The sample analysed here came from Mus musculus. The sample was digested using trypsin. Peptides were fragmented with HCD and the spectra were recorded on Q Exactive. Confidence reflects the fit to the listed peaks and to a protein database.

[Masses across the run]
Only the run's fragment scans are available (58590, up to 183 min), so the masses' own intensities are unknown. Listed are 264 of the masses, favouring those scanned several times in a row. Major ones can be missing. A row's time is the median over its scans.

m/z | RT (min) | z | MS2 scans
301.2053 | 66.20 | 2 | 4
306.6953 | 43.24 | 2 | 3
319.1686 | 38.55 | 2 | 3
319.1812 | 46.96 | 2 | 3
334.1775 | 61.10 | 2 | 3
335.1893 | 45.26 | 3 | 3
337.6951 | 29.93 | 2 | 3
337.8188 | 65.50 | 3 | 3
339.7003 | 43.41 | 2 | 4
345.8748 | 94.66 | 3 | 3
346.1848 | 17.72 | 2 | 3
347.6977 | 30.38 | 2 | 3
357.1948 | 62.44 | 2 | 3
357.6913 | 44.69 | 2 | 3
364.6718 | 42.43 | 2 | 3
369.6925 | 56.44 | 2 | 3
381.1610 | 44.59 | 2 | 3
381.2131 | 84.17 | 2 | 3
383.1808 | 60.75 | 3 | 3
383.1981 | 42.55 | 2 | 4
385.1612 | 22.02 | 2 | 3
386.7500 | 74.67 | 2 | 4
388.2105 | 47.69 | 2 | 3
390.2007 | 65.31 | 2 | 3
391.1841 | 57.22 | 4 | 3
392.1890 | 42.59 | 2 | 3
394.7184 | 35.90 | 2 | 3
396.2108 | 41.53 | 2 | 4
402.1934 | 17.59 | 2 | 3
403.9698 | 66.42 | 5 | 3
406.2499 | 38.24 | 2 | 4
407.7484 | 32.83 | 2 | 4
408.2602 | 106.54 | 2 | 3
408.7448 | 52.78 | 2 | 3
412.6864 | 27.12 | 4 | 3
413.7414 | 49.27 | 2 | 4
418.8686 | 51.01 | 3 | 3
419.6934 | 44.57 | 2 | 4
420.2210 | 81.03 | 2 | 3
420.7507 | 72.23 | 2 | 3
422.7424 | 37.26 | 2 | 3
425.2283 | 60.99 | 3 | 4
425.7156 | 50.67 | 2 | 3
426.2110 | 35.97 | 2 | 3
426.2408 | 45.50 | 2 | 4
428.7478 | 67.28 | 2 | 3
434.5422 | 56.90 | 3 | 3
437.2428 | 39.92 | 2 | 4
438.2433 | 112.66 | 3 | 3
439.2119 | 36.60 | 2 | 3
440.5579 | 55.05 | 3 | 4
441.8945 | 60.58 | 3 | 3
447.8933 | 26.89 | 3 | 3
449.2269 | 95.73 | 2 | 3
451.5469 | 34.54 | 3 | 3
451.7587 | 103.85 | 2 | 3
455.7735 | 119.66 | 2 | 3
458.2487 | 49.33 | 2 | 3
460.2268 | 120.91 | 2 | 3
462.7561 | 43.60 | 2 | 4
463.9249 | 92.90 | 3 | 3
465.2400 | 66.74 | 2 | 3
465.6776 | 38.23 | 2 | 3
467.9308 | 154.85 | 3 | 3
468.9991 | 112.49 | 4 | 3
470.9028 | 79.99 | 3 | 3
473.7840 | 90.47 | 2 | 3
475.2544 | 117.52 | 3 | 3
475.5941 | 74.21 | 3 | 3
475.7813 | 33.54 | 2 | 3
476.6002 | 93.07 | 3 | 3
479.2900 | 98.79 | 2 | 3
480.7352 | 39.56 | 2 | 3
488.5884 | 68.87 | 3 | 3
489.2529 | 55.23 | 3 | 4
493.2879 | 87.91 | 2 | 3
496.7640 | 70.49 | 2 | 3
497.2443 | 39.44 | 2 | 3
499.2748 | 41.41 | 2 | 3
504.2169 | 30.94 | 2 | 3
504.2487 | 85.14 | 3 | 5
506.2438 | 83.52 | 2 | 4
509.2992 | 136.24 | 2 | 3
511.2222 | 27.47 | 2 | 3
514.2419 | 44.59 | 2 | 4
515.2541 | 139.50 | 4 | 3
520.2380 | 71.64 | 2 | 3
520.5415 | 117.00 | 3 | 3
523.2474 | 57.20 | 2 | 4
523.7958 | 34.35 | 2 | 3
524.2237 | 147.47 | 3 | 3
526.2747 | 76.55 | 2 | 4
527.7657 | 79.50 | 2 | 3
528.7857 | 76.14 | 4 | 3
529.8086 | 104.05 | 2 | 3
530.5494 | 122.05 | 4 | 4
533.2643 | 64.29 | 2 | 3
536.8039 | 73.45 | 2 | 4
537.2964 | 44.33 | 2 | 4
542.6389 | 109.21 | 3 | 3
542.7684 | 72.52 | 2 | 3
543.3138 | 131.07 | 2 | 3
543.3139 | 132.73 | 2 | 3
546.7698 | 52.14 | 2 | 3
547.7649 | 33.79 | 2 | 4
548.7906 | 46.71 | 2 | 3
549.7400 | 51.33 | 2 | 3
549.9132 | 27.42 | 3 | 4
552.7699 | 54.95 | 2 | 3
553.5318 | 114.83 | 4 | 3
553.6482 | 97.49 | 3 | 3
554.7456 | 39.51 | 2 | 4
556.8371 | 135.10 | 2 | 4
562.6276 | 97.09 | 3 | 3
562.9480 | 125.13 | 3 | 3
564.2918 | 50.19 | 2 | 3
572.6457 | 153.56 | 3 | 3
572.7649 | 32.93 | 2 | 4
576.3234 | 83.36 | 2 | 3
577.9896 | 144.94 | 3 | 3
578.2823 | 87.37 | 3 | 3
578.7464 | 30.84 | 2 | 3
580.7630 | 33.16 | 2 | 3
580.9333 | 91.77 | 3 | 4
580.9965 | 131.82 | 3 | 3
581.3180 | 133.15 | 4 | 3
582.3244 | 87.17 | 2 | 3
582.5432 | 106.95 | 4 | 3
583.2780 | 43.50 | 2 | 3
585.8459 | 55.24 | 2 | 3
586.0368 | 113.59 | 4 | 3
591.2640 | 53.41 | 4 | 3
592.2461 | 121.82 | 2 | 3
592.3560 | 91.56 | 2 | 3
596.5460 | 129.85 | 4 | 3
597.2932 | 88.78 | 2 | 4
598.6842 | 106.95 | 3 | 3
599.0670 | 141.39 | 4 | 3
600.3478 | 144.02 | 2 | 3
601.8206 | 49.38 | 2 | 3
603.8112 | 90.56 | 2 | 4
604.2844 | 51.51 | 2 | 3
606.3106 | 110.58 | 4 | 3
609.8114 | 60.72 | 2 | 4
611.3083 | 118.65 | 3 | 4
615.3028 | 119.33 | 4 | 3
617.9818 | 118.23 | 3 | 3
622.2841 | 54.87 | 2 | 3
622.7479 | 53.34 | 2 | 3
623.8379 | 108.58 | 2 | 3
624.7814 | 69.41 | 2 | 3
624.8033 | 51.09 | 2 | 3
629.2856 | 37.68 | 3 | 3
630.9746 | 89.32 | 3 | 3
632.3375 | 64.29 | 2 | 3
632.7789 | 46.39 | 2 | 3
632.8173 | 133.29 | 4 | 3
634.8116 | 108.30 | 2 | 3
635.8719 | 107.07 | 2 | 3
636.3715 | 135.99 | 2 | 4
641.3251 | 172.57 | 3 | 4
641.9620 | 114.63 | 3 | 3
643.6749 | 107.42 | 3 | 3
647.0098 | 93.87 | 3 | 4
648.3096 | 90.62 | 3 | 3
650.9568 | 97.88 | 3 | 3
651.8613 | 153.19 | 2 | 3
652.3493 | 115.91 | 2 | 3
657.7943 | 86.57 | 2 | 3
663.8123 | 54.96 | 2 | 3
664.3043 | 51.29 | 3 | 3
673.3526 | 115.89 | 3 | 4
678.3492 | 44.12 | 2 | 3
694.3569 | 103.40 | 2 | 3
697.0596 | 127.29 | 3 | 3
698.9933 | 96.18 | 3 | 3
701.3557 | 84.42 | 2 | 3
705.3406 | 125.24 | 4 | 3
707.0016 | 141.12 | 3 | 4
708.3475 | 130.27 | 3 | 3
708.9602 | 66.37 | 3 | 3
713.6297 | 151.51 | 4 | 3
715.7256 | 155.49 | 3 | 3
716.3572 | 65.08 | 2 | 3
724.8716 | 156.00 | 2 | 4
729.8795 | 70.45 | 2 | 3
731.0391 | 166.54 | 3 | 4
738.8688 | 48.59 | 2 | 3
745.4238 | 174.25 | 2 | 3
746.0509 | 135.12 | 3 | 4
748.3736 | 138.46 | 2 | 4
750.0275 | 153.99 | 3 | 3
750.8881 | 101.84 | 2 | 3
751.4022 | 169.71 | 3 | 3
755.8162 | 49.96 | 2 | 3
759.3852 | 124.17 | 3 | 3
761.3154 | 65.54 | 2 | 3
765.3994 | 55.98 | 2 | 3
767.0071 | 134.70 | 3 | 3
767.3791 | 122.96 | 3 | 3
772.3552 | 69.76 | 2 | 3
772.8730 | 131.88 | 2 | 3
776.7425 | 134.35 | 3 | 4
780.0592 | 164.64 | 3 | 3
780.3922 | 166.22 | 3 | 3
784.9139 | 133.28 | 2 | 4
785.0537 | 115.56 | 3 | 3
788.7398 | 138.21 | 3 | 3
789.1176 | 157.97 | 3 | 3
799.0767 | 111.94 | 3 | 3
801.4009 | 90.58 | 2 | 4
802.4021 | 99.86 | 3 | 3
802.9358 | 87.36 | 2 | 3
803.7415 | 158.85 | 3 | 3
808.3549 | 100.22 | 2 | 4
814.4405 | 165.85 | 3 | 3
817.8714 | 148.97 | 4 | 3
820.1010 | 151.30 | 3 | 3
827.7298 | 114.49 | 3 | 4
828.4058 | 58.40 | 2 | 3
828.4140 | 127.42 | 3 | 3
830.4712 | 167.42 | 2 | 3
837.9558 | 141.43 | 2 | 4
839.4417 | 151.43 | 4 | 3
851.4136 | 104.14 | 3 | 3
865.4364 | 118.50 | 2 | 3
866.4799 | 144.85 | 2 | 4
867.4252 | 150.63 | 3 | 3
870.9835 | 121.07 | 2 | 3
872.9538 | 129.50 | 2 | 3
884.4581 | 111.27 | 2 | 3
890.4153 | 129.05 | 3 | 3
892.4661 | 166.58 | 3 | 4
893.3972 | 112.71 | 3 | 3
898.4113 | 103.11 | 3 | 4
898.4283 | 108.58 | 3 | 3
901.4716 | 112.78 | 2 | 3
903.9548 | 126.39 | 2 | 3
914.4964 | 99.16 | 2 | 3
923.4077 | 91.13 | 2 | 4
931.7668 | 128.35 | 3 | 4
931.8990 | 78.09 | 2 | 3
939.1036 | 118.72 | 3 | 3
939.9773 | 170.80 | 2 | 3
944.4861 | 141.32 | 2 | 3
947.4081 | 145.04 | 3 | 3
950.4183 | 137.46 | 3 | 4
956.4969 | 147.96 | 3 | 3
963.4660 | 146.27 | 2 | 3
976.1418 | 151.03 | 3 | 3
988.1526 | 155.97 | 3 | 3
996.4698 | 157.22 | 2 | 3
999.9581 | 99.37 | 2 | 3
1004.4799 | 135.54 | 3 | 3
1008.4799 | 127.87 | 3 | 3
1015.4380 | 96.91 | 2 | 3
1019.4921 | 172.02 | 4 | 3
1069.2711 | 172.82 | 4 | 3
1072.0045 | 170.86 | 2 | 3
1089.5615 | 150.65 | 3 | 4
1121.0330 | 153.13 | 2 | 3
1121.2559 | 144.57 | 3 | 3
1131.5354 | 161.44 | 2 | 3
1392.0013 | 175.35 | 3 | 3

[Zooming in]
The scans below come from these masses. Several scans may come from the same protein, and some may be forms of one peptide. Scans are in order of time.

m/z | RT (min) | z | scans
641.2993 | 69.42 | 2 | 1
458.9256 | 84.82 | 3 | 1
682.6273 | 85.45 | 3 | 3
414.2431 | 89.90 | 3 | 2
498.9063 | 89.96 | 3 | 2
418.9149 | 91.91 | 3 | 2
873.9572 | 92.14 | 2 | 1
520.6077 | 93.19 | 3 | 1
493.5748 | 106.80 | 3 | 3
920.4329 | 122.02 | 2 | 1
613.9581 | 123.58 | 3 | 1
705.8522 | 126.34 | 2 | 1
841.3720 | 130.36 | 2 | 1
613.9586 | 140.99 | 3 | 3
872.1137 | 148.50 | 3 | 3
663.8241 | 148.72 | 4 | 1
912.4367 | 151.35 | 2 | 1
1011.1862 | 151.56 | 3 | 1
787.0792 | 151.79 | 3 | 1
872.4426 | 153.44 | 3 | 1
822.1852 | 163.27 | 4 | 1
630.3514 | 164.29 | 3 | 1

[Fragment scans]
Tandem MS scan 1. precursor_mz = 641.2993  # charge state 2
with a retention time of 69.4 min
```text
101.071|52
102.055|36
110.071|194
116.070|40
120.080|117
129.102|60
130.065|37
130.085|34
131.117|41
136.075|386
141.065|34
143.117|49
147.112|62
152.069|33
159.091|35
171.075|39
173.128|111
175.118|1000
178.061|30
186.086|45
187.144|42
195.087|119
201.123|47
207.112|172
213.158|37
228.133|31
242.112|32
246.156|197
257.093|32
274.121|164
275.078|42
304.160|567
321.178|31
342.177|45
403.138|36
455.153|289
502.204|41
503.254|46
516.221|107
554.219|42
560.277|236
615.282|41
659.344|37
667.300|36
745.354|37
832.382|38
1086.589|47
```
Marked peaks: [(175.118, "y1"), (304.160, "y2"), (455.153, "y3"), (554.219, "y4"), (667.300, "y5"), (274.121, "b2"), (516.221, "b4"), (213.158, "int. VL"), (228.133, "int. QV"), (275.078, "int. C(+57.02)N"), (342.177, "int. NQV"), (403.138, "int. C(+57.02)NQ"), (502.204, "int. C(+57.02)NQV"), (101.071, "immonium Q"), (102.055, "immonium E")]
Rank 1: IC(+57.02)NQVLVC(+47.98)ER (90%)
From: Succinate--CoA ligase [ADP-forming] subunit beta, mitochondrial (Sucla2, Q9Z2I9)

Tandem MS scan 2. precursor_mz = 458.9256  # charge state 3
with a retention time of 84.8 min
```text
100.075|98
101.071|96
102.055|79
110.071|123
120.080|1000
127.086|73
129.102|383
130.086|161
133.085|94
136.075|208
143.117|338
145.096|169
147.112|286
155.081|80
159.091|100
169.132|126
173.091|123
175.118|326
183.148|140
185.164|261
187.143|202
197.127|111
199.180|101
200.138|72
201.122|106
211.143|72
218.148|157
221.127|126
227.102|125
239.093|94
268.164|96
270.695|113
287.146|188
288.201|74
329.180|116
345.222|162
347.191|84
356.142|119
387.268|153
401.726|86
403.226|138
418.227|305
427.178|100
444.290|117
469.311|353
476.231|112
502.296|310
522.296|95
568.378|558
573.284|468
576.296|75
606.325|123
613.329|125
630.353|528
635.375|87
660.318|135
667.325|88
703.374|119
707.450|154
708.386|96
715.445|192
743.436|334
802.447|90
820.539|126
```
Marked peaks: [(147.112, "y1"), (218.148, "y2"), (347.191, "y3"), (476.231, "y4"), (573.284, "y5"), (287.146, "y5(2+)"), (660.318, "y6"), (469.311, "b5"), (568.378, "b6"), (715.445, "b7"), (129.102, "y1-18"), (130.086, "y1-17"), (200.138, "y2-18"), (201.122, "y2-17"), (329.180, "y3-18"), (356.142, "int. PEE"), (427.178, "int. PEEA"), (102.055, "immonium E"), (120.080, "immonium F")]
Rank 1: GGVK(+14.02)IVFSPEEAK (85%) / other (15%)
From: Succinate--CoA ligase [ADP-forming] subunit beta, mitochondrial (Sucla2, Q9Z2I9)

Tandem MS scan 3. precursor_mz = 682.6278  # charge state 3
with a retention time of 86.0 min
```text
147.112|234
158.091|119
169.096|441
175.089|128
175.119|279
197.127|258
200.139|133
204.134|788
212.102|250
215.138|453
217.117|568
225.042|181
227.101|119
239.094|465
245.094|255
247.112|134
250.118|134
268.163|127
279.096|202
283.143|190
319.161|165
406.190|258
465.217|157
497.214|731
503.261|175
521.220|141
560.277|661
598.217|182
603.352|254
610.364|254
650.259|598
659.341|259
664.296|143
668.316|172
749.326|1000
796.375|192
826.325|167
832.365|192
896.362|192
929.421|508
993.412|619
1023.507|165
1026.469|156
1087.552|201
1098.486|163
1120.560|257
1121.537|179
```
Marked peaks: [(147.112, "y1"), (204.134, "y2"), (319.161, "y3"), (406.190, "y4"), (521.220, "y5"), (650.259, "y6"), (749.326, "y7"), (896.362, "y8"), (993.412, "y9"), (497.214, "y9(2+)"), (279.096, "b2"), (598.217, "b5"), (826.325, "b7"), (832.365, "y8-64"), (929.421, "y9-64")]
Rank 1: YDATM(+15.99)VEINPM(+15.99)VEDSDGK (99%)
From: Succinate--CoA ligase [ADP-forming] subunit beta, mitochondrial (Sucla2, Q9Z2I9)

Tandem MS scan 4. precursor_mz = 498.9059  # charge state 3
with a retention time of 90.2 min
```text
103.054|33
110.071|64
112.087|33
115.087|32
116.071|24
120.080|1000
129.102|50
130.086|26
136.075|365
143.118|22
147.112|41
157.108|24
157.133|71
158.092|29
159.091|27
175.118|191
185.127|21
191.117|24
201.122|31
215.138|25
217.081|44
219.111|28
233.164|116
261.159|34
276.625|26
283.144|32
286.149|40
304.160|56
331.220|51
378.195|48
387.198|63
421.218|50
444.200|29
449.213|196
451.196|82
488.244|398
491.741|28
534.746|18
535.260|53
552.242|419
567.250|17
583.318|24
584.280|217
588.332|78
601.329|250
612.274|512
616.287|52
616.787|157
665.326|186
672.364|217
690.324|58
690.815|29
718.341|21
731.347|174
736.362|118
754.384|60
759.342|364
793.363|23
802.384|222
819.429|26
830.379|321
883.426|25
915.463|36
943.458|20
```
Marked peaks: [(175.118, "y1"), (304.160, "y2"), (451.196, "y3"), (552.242, "y4"), (276.625, "y4(2+)"), (665.326, "y5"), (736.362, "y6"), (883.426, "y7"), (286.149, "b2"), (449.213, "b3"), (612.274, "b4"), (759.342, "b5"), (830.379, "b6"), (943.458, "b7"), (157.108, "y1-18"), (158.092, "y1-17"), (387.198, "y3-64"), (488.244, "y4-64"), (601.329, "y5-64"), (672.364, "y6-64"), (819.429, "y7-64"), (421.218, "a3"), (584.280, "a4"), (731.347, "a5"), (802.384, "a6"), (915.463, "a7"), (157.133, "int. AI-28"), (185.127, "int. AI"), (191.117, "int. FA-28"), (215.138, "int. IT"), (219.111, "int. FA"), (112.087, "immonium R-17"), (120.080, "immonium F"), (136.075, "immonium Y")]
Rank 1: REYYFAITM(+15.99)ER (99%)
From: Succinate--CoA ligase [ADP-forming] subunit beta, mitochondrial (Sucla2, Q9Z2I9)

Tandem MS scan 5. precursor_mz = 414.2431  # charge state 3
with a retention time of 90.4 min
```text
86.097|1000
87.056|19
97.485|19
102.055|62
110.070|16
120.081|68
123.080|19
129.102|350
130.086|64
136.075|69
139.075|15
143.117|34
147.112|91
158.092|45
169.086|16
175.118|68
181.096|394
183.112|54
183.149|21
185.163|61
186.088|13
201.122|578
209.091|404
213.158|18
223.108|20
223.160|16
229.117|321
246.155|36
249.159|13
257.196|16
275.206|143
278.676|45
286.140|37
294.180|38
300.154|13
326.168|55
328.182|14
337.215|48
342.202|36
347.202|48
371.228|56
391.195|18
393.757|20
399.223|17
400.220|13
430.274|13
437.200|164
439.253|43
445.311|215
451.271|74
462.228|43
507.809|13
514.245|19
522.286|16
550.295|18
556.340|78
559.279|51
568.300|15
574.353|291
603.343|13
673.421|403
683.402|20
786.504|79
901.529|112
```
Marked peaks: [(147.112, "y1"), (275.206, "y2"), (445.311, "y4"), (223.160, "y4(2+)"), (574.353, "y5"), (673.421, "y6"), (337.215, "y6(2+)"), (786.504, "y7"), (393.757, "y7(2+)"), (901.529, "y8"), (451.271, "y8(2+)"), (507.809, "y9(2+)"), (556.340, "y10(2+)"), (371.228, "y10(3+)"), (568.300, "b5"), (129.102, "y1-18"), (130.086, "y1-17"), (257.196, "y2-18"), (278.676, "y5-18(2+)"), (209.091, "b2-18"), (437.200, "b4-18"), (102.055, "a1"), (185.163, "int. IV-28"), (201.122, "int. ID-28"), (213.158, "int. IV"), (229.117, "int. ID"), (286.140, "int. VEG"), (300.154, "int. EGI"), (326.168, "int. PID"), (342.202, "int. IDI"), (399.223, "int. IVEG"), (439.253, "int. PIDI"), (86.097, "immonium L/I")]
Rank 1: EPIDIVEGIKK (99%)
From: Succinate--CoA ligase [ADP-forming] subunit beta, mitochondrial (Sucla2, Q9Z2I9)

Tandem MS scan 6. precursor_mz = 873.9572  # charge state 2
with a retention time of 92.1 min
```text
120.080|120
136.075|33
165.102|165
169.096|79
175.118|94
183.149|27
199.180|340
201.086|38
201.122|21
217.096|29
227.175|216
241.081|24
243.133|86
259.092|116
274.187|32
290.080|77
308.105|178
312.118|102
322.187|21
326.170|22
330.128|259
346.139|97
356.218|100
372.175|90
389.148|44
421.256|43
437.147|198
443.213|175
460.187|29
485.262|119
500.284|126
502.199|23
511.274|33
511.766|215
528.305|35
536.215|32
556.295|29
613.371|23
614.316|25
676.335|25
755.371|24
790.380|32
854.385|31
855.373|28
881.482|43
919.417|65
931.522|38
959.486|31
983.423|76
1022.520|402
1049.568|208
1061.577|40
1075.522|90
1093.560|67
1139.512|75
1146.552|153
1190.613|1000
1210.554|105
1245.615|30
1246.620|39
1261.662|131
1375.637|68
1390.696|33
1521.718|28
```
Marked peaks: none made
Rank 1: none found

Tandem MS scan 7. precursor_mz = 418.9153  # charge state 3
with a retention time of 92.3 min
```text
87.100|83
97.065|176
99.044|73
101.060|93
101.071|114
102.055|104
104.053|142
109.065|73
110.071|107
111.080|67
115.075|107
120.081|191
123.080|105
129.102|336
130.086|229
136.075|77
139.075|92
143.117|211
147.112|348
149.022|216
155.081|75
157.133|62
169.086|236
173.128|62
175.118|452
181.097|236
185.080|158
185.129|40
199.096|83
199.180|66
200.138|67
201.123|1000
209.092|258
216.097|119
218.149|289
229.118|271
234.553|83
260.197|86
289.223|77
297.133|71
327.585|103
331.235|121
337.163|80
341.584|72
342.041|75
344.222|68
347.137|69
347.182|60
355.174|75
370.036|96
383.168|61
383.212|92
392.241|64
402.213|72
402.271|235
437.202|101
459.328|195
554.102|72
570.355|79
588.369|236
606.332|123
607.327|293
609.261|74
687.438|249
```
Relative to scan 5, this peptide measures about 14.02 Da heavier. The peaks in common include scan 5's y1. Moved by the same mass, divided by the ion's charge: that scan's y2 to 289.223, y4 to 459.328, y5 to 588.369, y6 to 687.438, y6(2+) to 344.222.
Marked peaks: [(147.112, "y1"), (289.223, "y2"), (459.328, "y4"), (588.369, "y5"), (687.438, "y6"), (344.222, "y6(2+)"), (129.102, "y1-18"), (130.086, "y1-17"), (570.355, "y5-18"), (209.092, "b2-18"), (437.202, "b4-18"), (102.055, "a1")]
Rank 1: EPIDIVEGIK(+14.02)K (90%)
From: Succinate--CoA ligase [ADP-forming] subunit beta, mitochondrial (Sucla2, Q9Z2I9)

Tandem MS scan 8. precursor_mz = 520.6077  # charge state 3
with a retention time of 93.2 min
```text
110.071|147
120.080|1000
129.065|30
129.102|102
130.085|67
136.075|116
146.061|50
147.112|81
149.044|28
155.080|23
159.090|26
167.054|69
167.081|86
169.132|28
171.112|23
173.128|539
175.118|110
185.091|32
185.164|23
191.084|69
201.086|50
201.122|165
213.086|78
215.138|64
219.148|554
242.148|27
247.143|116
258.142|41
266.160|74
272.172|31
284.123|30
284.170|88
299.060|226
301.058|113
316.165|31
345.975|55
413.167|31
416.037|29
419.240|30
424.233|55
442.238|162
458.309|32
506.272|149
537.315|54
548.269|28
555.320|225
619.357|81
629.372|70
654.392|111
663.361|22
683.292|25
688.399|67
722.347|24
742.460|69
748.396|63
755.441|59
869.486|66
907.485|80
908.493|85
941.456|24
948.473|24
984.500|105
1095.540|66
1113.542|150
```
Marked peaks: [(147.112, "y1"), (284.170, "y2"), (442.238, "y4"), (555.320, "y5"), (654.392, "y6"), (755.441, "y7"), (869.486, "y8"), (984.500, "y9"), (1113.542, "y10"), (247.143, "b2"), (129.102, "y1-18"), (130.085, "y1-17"), (266.160, "y2-18"), (424.233, "y4-18"), (537.315, "y5-18"), (1095.540, "y10-18"), (548.269, "y10-18(2+)"), (316.165, "b3-18"), (219.148, "a2"), (171.112, "int. LG"), (173.128, "int. SI-28"), (201.122, "int. SI"), (110.071, "immonium H"), (120.080, "immonium F")]
Rank 1: FVSIEDNTVLGTHK (99%)
From: Mitochondrial tRNA-specific 2-thiouridylase 1 (Trmu, Q9DAT5)

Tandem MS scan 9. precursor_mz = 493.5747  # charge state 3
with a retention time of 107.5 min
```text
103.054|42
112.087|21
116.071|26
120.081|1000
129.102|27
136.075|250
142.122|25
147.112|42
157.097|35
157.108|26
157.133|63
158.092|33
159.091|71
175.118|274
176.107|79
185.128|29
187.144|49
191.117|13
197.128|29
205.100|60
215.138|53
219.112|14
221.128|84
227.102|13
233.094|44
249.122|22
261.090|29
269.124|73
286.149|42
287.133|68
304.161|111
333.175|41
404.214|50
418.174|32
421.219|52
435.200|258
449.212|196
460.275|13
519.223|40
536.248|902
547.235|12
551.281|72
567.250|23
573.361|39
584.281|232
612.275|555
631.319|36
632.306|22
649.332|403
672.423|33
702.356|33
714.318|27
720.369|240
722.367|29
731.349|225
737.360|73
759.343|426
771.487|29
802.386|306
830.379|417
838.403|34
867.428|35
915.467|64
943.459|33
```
Against scan 4, the neutral mass is about 15.99 Da lighter. Recurring here: scan 4's b2, b3, b4, b5, b6, b7, y1 and y2. Shifted by that mass: that scan's y3 to 435.200, y4 to 536.248, y5 to 649.332, y6 to 720.369, y7 to 867.428.
Marked peaks: [(175.118, "y1"), (304.161, "y2"), (435.200, "y3"), (536.248, "y4"), (649.332, "y5"), (720.369, "y6"), (867.428, "y7"), (286.149, "b2"), (449.212, "b3"), (612.275, "b4"), (759.343, "b5"), (830.379, "b6"), (943.459, "b7"), (157.108, "y1-18"), (158.092, "y1-17"), (287.133, "y2-17"), (418.174, "y3-17"), (519.223, "y4-17"), (631.319, "y5-18"), (632.306, "y5-17"), (702.356, "y6-18"), (269.124, "b2-17"), (421.219, "a3"), (584.281, "a4"), (731.349, "a5"), (802.386, "a6"), (915.467, "a7"), (157.133, "int. AI-28"), (185.128, "int. AI"), (187.144, "int. IT-28"), (191.117, "int. FA-28"), (197.128, "int. IT-18"), (205.100, "int. TM-28"), (215.138, "int. IT"), (219.112, "int. FA"), (233.094, "int. TM"), (261.090, "int. ME"), (112.087, "immonium R-17"), (120.081, "immonium F"), (136.075, "immonium Y")]
Rank 1: REYYFAITMER (99%)
From: Succinate--CoA ligase [ADP-forming] subunit beta, mitochondrial (Sucla2, Q9Z2I9)

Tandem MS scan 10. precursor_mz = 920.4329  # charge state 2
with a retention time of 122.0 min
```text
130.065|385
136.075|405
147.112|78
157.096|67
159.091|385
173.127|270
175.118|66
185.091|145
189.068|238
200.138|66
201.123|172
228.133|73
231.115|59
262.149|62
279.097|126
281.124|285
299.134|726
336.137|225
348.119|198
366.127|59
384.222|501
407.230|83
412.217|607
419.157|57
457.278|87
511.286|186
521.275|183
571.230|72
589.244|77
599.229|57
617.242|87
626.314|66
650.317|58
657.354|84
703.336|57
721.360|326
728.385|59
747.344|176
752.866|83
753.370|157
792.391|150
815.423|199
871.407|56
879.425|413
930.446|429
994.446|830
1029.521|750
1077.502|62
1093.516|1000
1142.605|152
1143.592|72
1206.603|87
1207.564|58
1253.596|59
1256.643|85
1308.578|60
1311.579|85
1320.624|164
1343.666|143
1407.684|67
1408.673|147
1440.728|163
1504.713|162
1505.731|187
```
Marked peaks: [(147.112, "y1"), (407.230, "y3"), (521.275, "y4"), (650.317, "y5"), (721.360, "y6"), (792.391, "y7"), (879.425, "y8"), (994.446, "y9"), (1093.516, "y10"), (1206.603, "y11"), (1320.624, "y12"), (1407.684, "y13"), (1504.713, "y14"), (752.866, "y14(2+)"), (189.068, "b2"), (336.137, "b3"), (747.344, "b7"), (457.278, "y4-64"), (657.354, "y6-64"), (703.336, "y6-18"), (815.423, "y8-64"), (930.446, "y9-64"), (1029.521, "y10-64"), (1142.605, "y11-64"), (1256.643, "y12-64"), (1440.728, "y14-64"), (617.242, "b6-17"), (281.124, "int. PSN-18"), (299.134, "int. PSN"), (412.217, "int. PSNI"), (511.286, "int. PSNIV"), (626.314, "int. PSNIVD")]
Rank 1: MGFPSNIVDSAAENM(+15.99)IK (99%)
From: Succinate--CoA ligase [ADP-forming] subunit beta, mitochondrial (Sucla2, Q9Z2I9)

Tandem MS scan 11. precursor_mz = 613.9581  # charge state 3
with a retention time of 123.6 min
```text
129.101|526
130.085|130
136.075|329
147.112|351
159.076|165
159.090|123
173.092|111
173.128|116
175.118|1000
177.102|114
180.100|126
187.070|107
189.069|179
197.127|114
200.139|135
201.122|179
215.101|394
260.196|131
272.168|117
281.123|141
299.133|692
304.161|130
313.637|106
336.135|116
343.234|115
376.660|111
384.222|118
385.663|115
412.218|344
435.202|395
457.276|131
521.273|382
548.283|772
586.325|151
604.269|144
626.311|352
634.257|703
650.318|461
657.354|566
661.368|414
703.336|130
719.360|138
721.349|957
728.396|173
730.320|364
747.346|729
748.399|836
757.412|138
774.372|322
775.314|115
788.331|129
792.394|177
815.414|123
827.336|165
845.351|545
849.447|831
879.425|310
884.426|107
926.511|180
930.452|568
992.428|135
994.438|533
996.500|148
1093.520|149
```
Same neutral mass as scan 10, in a different charge state, but 2 min later. Recurring here: scan 10's y1, y4, y5, y6, y7, y8, y9 and y10.
Marked peaks: [(147.112, "y1"), (260.196, "y2"), (521.273, "y4"), (650.318, "y5"), (721.349, "y6"), (792.394, "y7"), (879.425, "y8"), (994.438, "y9"), (1093.520, "y10"), (189.069, "b2"), (336.135, "b3"), (634.257, "b6"), (747.346, "b7"), (129.101, "y1-18"), (130.085, "y1-17"), (343.234, "y3-64"), (457.276, "y4-64"), (657.354, "y6-64"), (703.336, "y6-18"), (728.396, "y7-64"), (774.372, "y7-18"), (930.452, "y9-64"), (730.320, "b7-17"), (281.123, "int. PSN-18"), (299.133, "int. PSN"), (412.218, "int. PSNI"), (626.311, "int. PSNIVD")]
Rank 1: MGFPSNIVDSAAENM(+15.99)IK (99%)
From: Succinate--CoA ligase [ADP-forming] subunit beta, mitochondrial (Sucla2, Q9Z2I9)

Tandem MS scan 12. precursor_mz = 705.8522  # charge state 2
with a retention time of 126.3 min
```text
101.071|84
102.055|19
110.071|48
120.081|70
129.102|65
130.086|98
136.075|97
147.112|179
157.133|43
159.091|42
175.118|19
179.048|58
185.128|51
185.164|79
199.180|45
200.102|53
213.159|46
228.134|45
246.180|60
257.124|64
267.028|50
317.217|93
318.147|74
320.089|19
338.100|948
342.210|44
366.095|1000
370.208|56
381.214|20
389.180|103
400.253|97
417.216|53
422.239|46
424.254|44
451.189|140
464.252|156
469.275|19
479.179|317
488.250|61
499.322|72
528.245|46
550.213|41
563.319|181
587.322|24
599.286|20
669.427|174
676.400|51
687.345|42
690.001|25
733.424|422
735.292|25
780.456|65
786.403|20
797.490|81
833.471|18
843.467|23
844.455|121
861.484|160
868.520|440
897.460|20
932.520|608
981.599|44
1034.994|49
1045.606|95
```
Marked peaks: [(147.112, "y1"), (246.180, "y2"), (317.217, "y3"), (464.252, "y4"), (563.319, "y5"), (676.400, "y6"), (733.424, "y7"), (861.484, "y8"), (932.520, "y9"), (1045.606, "y10"), (267.028, "b2"), (366.095, "b3"), (479.179, "b4"), (550.213, "b5"), (735.292, "b7"), (129.102, "y1-18"), (130.086, "y1-17"), (400.253, "y4-64"), (499.322, "y5-64"), (669.427, "y7-64"), (797.490, "y8-64"), (844.455, "y8-17"), (868.520, "y9-64"), (981.599, "y10-64"), (338.100, "a3"), (157.133, "int. IA-28"), (185.128, "int. IA"), (185.164, "int. VI-28"), (200.102, "int. AQ"), (213.159, "int. VI"), (257.124, "int. AQG"), (318.147, "int. VM(+15.99)A"), (370.208, "int. IAQG"), (417.216, "int. GIVM(+15.99)"), (101.071, "immonium Q")]
Rank 1: C(+47.98)DVIAQGIVM(+15.99)AVK (85%) / other (15%)
From: Succinate--CoA ligase [ADP-forming] subunit beta, mitochondrial (Sucla2, Q9Z2I9)

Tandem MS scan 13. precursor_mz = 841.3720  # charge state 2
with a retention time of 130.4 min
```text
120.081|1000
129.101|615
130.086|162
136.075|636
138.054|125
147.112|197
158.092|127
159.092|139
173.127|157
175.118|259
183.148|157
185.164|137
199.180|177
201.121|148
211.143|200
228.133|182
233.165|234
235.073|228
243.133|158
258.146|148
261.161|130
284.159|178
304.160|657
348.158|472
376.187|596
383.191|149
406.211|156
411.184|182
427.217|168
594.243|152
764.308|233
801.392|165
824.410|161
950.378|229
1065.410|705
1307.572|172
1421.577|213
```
Marked peaks: [(175.118, "y1"), (304.160, "y2"), (764.308, "y6"), (950.378, "y7"), (1065.410, "y8"), (1421.577, "y11"), (261.161, "b2"), (376.187, "b3"), (158.092, "y1-17"), (233.165, "a2"), (120.081, "immonium F"), (159.092, "immonium W")]
Rank 1: IFDLQDWSQ(+0.98)EDER (95%)
From: Succinate--CoA ligase [ADP-forming] subunit beta, mitochondrial (Sucla2, Q9Z2I9)

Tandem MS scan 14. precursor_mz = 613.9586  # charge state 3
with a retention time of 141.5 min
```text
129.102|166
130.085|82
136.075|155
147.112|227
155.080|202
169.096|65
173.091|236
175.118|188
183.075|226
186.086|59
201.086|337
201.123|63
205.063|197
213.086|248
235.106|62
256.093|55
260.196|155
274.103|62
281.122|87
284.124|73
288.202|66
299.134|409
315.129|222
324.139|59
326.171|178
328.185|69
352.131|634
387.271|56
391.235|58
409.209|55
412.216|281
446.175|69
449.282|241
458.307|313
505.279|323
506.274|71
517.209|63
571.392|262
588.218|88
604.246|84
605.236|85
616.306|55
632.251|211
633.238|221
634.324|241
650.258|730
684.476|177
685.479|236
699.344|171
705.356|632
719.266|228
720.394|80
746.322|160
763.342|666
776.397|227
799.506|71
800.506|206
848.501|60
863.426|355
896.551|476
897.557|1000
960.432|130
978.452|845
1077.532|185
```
Marked peaks: [(147.112, "y1"), (260.196, "y2"), (391.235, "y3"), (505.279, "y4"), (634.324, "y5"), (705.356, "y6"), (776.397, "y7"), (863.426, "y8"), (978.452, "y9"), (1077.532, "y10"), (205.063, "b2"), (352.131, "b3"), (650.258, "b6"), (763.342, "b7"), (129.102, "y1-18"), (130.085, "y1-17"), (616.306, "y5-18"), (960.432, "y9-18"), (632.251, "b6-18"), (633.238, "b6-17"), (699.344, "b7-64"), (746.322, "b7-17"), (324.139, "a3"), (173.091, "int. AE-28"), (183.075, "int. AE-18"), (201.086, "int. AE"), (256.093, "int. DSA-18"), (274.103, "int. DSA"), (281.122, "int. PSN-18"), (299.134, "int. PSN"), (315.129, "int. AEN"), (328.185, "int. IVD"), (412.216, "int. PSNI")]
Rank 1: M(+15.99)GFPSNIVDSAAENMIK (99%)
From: Succinate--CoA ligase [ADP-forming] subunit beta, mitochondrial (Sucla2, Q9Z2I9)

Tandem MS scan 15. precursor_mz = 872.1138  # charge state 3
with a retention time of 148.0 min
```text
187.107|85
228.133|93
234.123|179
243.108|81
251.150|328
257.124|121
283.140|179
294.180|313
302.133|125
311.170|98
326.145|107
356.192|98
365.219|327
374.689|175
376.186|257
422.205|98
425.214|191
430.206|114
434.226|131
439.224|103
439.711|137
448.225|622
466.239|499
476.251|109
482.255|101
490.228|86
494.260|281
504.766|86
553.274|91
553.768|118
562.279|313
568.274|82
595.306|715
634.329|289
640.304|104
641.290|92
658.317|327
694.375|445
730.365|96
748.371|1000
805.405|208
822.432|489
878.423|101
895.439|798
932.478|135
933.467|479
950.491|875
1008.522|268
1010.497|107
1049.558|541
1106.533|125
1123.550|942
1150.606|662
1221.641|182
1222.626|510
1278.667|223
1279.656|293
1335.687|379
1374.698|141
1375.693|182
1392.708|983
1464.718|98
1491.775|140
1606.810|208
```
Marked peaks: [(294.180, "y2"), (365.219, "y3"), (494.260, "y4"), (595.306, "y5"), (694.375, "y6"), (822.432, "y7"), (950.491, "y8"), (1049.558, "y9"), (1150.606, "y10"), (1221.641, "y11"), (1278.667, "y12"), (1335.687, "y13"), (1392.708, "y14"), (1491.775, "y15"), (1606.810, "y16"), (251.150, "b2"), (466.239, "b5"), (634.329, "b7"), (748.371, "b8"), (374.689, "b8(2+)"), (895.439, "b9"), (448.225, "b9(2+)"), (1008.522, "b10"), (504.766, "b10(2+)"), (1123.550, "b11"), (562.279, "b11(2+)"), (1222.626, "b12"), (1464.718, "b16"), (476.251, "y4-18"), (805.405, "y7-17"), (932.478, "y8-18"), (933.467, "y8-17"), (1374.698, "y14-18"), (730.365, "b8-18"), (439.711, "b9-17(2+)"), (1106.533, "b11-17"), (553.274, "b11-18(2+)"), (553.768, "b11-17(2+)"), (228.133, "int. VQ"), (243.108, "int. GGGA"), (257.124, "int. QQ"), (283.140, "int. PAN"), (302.133, "int. TEA"), (356.192, "int. VQQ"), (376.186, "int. FLD"), (430.206, "int. PANF"), (490.228, "int. NFLD"), (658.317, "int. PANFLD"), (1375.693, "y14-18 M+1")]
Rank 1: LHGGTPANFLDVGGGATVQQVTEAFK (99%)
From: Succinate--CoA ligase [ADP-forming] subunit beta, mitochondrial (Sucla2, Q9Z2I9)

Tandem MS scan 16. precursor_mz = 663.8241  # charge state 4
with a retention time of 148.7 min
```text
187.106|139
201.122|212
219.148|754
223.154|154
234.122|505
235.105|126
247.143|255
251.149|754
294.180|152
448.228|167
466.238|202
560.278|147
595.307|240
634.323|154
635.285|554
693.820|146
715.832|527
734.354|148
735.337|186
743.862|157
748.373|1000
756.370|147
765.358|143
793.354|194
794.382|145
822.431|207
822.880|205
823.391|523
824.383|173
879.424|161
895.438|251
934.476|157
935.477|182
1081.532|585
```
Marked peaks: none made
Rank 1: not identified

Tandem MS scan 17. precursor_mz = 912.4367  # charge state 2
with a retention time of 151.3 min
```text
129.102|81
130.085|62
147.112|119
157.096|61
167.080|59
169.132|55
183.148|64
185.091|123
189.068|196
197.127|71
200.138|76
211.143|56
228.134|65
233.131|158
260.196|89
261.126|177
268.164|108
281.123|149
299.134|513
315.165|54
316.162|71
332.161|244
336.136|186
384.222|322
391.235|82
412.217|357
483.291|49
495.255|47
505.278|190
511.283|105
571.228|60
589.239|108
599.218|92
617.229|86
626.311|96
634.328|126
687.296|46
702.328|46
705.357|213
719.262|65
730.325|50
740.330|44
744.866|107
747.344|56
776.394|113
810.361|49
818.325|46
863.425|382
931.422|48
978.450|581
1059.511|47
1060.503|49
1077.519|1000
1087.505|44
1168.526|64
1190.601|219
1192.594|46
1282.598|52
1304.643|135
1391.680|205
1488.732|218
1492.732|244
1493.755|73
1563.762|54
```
Against scan 10, this peptide measures about 15.99 Da lighter. Shared peaks include scan 10's b2, b3, b7 and y1. Moved by the same mass: scan 10's y3 to 391.235, y4 to 505.278, y6 to 705.357, y7 to 776.394, y8 to 863.425.
Marked peaks: [(147.112, "y1"), (260.196, "y2"), (391.235, "y3"), (505.278, "y4"), (705.357, "y6"), (776.394, "y7"), (863.425, "y8"), (978.450, "y9"), (1077.519, "y10"), (1190.601, "y11"), (1304.643, "y12"), (1391.680, "y13"), (1488.732, "y14"), (744.866, "y14(2+)"), (189.068, "b2"), (336.136, "b3"), (747.344, "b7"), (129.102, "y1-18"), (130.085, "y1-17"), (1059.511, "y10-18"), (1060.503, "y10-17"), (617.229, "b6-17"), (730.325, "b7-17"), (157.096, "int. PS-28"), (167.080, "int. PS-18"), (185.091, "int. PS"), (200.138, "int. NI-28"), (228.134, "int. NI"), (281.123, "int. PSN-18"), (299.134, "int. PSN"), (315.165, "int. SNI"), (332.161, "int. FPS"), (412.217, "int. PSNI"), (511.283, "int. PSNIV"), (626.311, "int. PSNIVD")]
Rank 1: MGFPSNIVDSAAENMIK (99%)
From: Succinate--CoA ligase [ADP-forming] subunit beta, mitochondrial (Sucla2, Q9Z2I9)

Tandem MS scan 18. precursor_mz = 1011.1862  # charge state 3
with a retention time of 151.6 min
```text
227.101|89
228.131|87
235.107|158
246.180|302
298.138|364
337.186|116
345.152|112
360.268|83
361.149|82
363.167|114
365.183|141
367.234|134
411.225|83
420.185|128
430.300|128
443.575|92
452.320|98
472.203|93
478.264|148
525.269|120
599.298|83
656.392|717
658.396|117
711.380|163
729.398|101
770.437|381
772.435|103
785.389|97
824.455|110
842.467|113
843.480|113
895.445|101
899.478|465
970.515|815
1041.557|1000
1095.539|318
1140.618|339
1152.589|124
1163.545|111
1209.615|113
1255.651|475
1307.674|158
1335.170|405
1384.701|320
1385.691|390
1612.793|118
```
Marked peaks: [(246.180, "y2"), (430.300, "y4"), (656.392, "y6"), (770.437, "y7"), (899.478, "y8"), (970.515, "y9"), (1041.557, "y10"), (1140.618, "y11"), (1255.651, "y12"), (895.445, "y17(2+)"), (1095.539, "y22(2+)"), (1335.170, "y27(2+)"), (235.107, "b2"), (363.167, "b3"), (420.185, "b4"), (729.398, "b7"), (842.467, "b8"), (345.152, "b3-18"), (711.380, "b7-18"), (824.455, "b8-18"), (227.101, "int. PE"), (228.131, "int. NI"), (298.138, "int. PEA"), (367.234, "int. GPVL")]
Rank 1: SFQGPVLIGSAQGGVNIEDVAAENPEAIVK + a sodium ion in place of a proton (+21.982 Da) (site open) (90%)
From: Succinate--CoA ligase [ADP-forming] subunit beta, mitochondrial (Sucla2, Q9Z2I9)

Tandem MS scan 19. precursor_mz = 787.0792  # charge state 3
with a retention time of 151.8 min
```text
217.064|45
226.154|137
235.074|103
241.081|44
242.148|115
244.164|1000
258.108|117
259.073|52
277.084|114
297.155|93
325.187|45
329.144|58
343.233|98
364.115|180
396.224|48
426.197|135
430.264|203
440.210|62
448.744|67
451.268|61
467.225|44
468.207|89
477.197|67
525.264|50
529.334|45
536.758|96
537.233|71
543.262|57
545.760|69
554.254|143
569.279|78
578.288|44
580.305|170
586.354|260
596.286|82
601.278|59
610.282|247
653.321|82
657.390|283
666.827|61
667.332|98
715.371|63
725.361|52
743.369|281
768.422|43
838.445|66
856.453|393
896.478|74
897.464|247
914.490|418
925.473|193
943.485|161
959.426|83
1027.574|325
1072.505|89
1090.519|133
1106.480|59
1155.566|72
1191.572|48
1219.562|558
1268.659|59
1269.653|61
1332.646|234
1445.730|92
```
Marked peaks: [(244.164, "y2"), (343.233, "y3"), (430.264, "y4"), (529.334, "y5"), (586.354, "y6"), (657.390, "y7"), (914.490, "y9"), (1027.574, "y10"), (451.268, "b4"), (580.305, "b5"), (743.369, "b6"), (856.453, "b7"), (943.485, "b8"), (1090.519, "b9"), (545.760, "b9(2+)"), (1219.562, "b10"), (610.282, "b10(2+)"), (1332.646, "b11"), (666.827, "b11(2+)"), (1445.730, "b12"), (226.154, "y2-18"), (768.422, "y8-18"), (896.478, "y9-18"), (897.464, "y9-17"), (448.744, "y9-18(2+)"), (725.361, "b6-18"), (838.445, "b7-18"), (925.473, "b8-18"), (1072.505, "b9-18"), (536.758, "b9-18(2+)"), (1155.566, "b10-64"), (601.278, "b10-18(2+)"), (715.371, "a6"), (1191.572, "a10"), (217.064, "int. SM(+15.99)-18"), (235.074, "int. SM(+15.99)"), (242.148, "int. LQ"), (258.108, "int. QE"), (259.073, "int. M(+15.99)E-18"), (277.084, "int. M(+15.99)E"), (329.144, "int. QEA"), (364.115, "int. SM(+15.99)E"), (467.225, "int. SLHE"), (477.197, "int. LSM(+15.99)E"), (667.332, "b11(2+) M+1")]
Rank 1: LSLHEYLSM(+15.99)ELLQEAGVSVPK (99%)
From: Succinate--CoA ligase [ADP-forming] subunit beta, mitochondrial (Sucla2, Q9Z2I9)

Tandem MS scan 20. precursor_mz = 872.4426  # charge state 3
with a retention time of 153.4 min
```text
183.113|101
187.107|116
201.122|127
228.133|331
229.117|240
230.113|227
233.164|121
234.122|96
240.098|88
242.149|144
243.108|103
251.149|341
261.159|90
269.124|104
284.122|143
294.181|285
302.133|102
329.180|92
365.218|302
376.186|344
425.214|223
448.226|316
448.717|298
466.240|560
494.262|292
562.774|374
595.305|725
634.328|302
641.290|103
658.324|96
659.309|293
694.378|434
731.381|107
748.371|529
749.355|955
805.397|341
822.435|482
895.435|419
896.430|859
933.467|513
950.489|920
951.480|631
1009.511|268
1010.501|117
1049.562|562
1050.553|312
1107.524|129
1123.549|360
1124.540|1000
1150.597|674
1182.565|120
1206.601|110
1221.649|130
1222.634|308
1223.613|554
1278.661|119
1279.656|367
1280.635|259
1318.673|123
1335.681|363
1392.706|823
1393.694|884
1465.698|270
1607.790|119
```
Against scan 15, this peptide measures about 0.99 Da heavier. Recurring here: that scan's y7, y8, y9, y10, y11, y12, y13 and y14. Shifted by that mass, divided by the ion's charge: scan 15's b8 to 749.355, b9 to 896.430, b9(2+) to 448.717, b10 to 1009.511, b11 to 1124.540.
Marked peaks: [(294.181, "y2"), (365.218, "y3"), (183.113, "y3(2+)"), (494.262, "y4"), (595.305, "y5"), (694.378, "y6"), (822.435, "y7"), (950.489, "y8"), (1049.562, "y9"), (1150.597, "y10"), (1221.649, "y11"), (1278.661, "y12"), (1335.681, "y13"), (1392.706, "y14"), (251.149, "b2"), (466.240, "b5"), (634.328, "b7"), (749.355, "b8"), (896.430, "b9"), (448.717, "b9(2+)"), (1009.511, "b10"), (1124.540, "b11"), (562.774, "b11(2+)"), (1223.613, "b12"), (1280.635, "b13"), (1465.698, "b16"), (805.397, "y7-17"), (933.467, "y8-17"), (1318.673, "y13-17"), (448.226, "b5-18"), (1107.524, "b11-17"), (201.122, "int. TV"), (228.133, "int. VQ"), (229.117, "int. LD"), (230.113, "int. GAT"), (233.164, "int. FL-28"), (243.108, "int. GGGA"), (261.159, "int. FL"), (284.122, "int. PAN(+0.98)"), (302.133, "int. TEA"), (329.180, "int. TVQ"), (376.186, "int. N(+0.98)FL")]
Rank 1: LHGGTPAN(+0.98)FLDVGGGATVQQVTEAFK (95%)
From: Succinate--CoA ligase [ADP-forming] subunit beta, mitochondrial (Sucla2, Q9Z2I9)

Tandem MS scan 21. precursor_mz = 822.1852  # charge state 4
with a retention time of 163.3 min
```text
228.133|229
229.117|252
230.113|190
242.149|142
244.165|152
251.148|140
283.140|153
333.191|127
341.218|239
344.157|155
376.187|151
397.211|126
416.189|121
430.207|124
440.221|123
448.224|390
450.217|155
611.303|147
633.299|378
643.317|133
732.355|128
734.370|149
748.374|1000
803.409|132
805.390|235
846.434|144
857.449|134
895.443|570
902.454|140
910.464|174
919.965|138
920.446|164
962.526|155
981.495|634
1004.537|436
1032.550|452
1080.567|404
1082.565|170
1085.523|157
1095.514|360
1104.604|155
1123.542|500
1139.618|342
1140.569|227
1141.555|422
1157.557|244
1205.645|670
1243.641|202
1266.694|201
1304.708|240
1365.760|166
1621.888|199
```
Marked peaks: [(450.217, "y4"), (1266.694, "y11"), (1365.760, "y12"), (1621.888, "y14"), (1032.550, "y20(2+)"), (1139.618, "y22(2+)"), (251.148, "b2"), (748.374, "b8"), (895.443, "b9"), (448.224, "b9(2+)"), (1123.542, "b11"), (230.113, "int. GAT"), (283.140, "int. PAN"), (376.187, "int. FLD"), (430.207, "int. PANF")]
Rank 1: LHGGTPANFLDVGGGATVQQVTEAFK(+14.02)LITSDK (30%) / LHGGTPANFLDVGGGATVQQVTE(+14.02)AFKLITSDK (5%) / other (65%)
From: Succinate--CoA ligase [ADP-forming] subunit beta, mitochondrial (Sucla2, Q9Z2I9), if the peptide is right

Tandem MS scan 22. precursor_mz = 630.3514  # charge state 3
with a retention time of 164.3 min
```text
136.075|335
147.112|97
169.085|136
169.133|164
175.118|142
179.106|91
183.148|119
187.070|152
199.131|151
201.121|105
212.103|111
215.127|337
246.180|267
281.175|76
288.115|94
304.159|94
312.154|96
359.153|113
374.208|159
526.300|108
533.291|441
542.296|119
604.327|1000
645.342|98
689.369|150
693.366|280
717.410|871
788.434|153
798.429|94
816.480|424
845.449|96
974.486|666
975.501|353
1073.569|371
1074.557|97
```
Marked peaks: [(147.112, "y1"), (246.180, "y2"), (533.291, "y5"), (604.327, "y6"), (717.410, "y7"), (816.480, "y8"), (526.300, "b5"), (689.369, "b6"), (788.434, "b7"), (845.449, "b8"), (974.486, "b9"), (1073.569, "b10"), (542.296, "y11-18(2+)"), (187.070, "int. GE"), (288.115, "int. SAE"), (359.153, "int. ASAE"), (374.208, "int. PLY"), (136.075, "immonium Y")]
Rank 1: FPAPLYVGEVVLASAEVK (99%)
From: Hydroxyacyl-thioester dehydratase type 2 (Rpp14, J3QMX0)

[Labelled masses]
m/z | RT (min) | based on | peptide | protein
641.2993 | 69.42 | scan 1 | IC(+57.02)NQVLVC(+47.98)ER | Sucla2
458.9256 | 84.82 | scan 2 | GGVK(+14.02)IVFSPEEAK | Sucla2
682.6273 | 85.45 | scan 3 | YDATM(+15.99)VEINPM(+15.99)VEDSDGK | Sucla2
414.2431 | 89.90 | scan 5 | EPIDIVEGIKK | Sucla2
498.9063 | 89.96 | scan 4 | REYYFAITM(+15.99)ER | Sucla2
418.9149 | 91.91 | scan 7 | EPIDIVEGIK(+14.02)K | Sucla2
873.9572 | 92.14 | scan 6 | unknown | -
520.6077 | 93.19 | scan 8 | FVSIEDNTVLGTHK | Trmu
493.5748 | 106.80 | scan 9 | REYYFAITMER | Sucla2
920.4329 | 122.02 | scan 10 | MGFPSNIVDSAAENM(+15.99)IK | Sucla2
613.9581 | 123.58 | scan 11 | MGFPSNIVDSAAENM(+15.99)IK | Sucla2
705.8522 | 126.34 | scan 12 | C(+47.98)DVIAQGIVM(+15.99)AVK | Sucla2
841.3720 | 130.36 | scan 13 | IFDLQDWSQ(+0.98)EDER | Sucla2
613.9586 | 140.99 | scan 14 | M(+15.99)GFPSNIVDSAAENMIK | Sucla2
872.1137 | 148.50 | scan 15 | LHGGTPANFLDVGGGATVQQVTEAFK | Sucla2
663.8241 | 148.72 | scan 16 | unknown | -
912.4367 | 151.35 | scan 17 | MGFPSNIVDSAAENMIK | Sucla2
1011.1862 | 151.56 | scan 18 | SFQGPVLIGSAQGGVNIEDVAAENPEAIVK and a sodium ion in place of a proton (+21.982 Da), position not fixed by the fragments | Sucla2
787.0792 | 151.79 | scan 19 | LSLHEYLSM(+15.99)ELLQEAGVSVPK | Sucla2
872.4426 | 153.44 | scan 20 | LHGGTPAN(+0.98)FLDVGGGATVQQVTEAFK | Sucla2
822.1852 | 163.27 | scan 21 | LHGGTPANFLDVGGGATVQQVTEAFK(+14.02)LITSDK (only a guess) | Sucla2, if the peptide is right
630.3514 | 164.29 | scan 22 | FPAPLYVGEVVLASAEVK | Rpp14

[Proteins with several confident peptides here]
- Scans 1, 2, 3, 4, 5, 7, 9, 10, 11, 12, 13, 14, 15, 17, 18, 19 and 20: 11 peptides of Succinate--CoA ligase [ADP-forming] subunit beta, mitochondrial (Sucla2, Q9Z2I9). These scans cover residues 53-73, 117-129, 151-160, 165-216, 226-242, 250-267, 288-300, 337-362 and 384-396 of its 463 residues. Scan 21 may belong here too.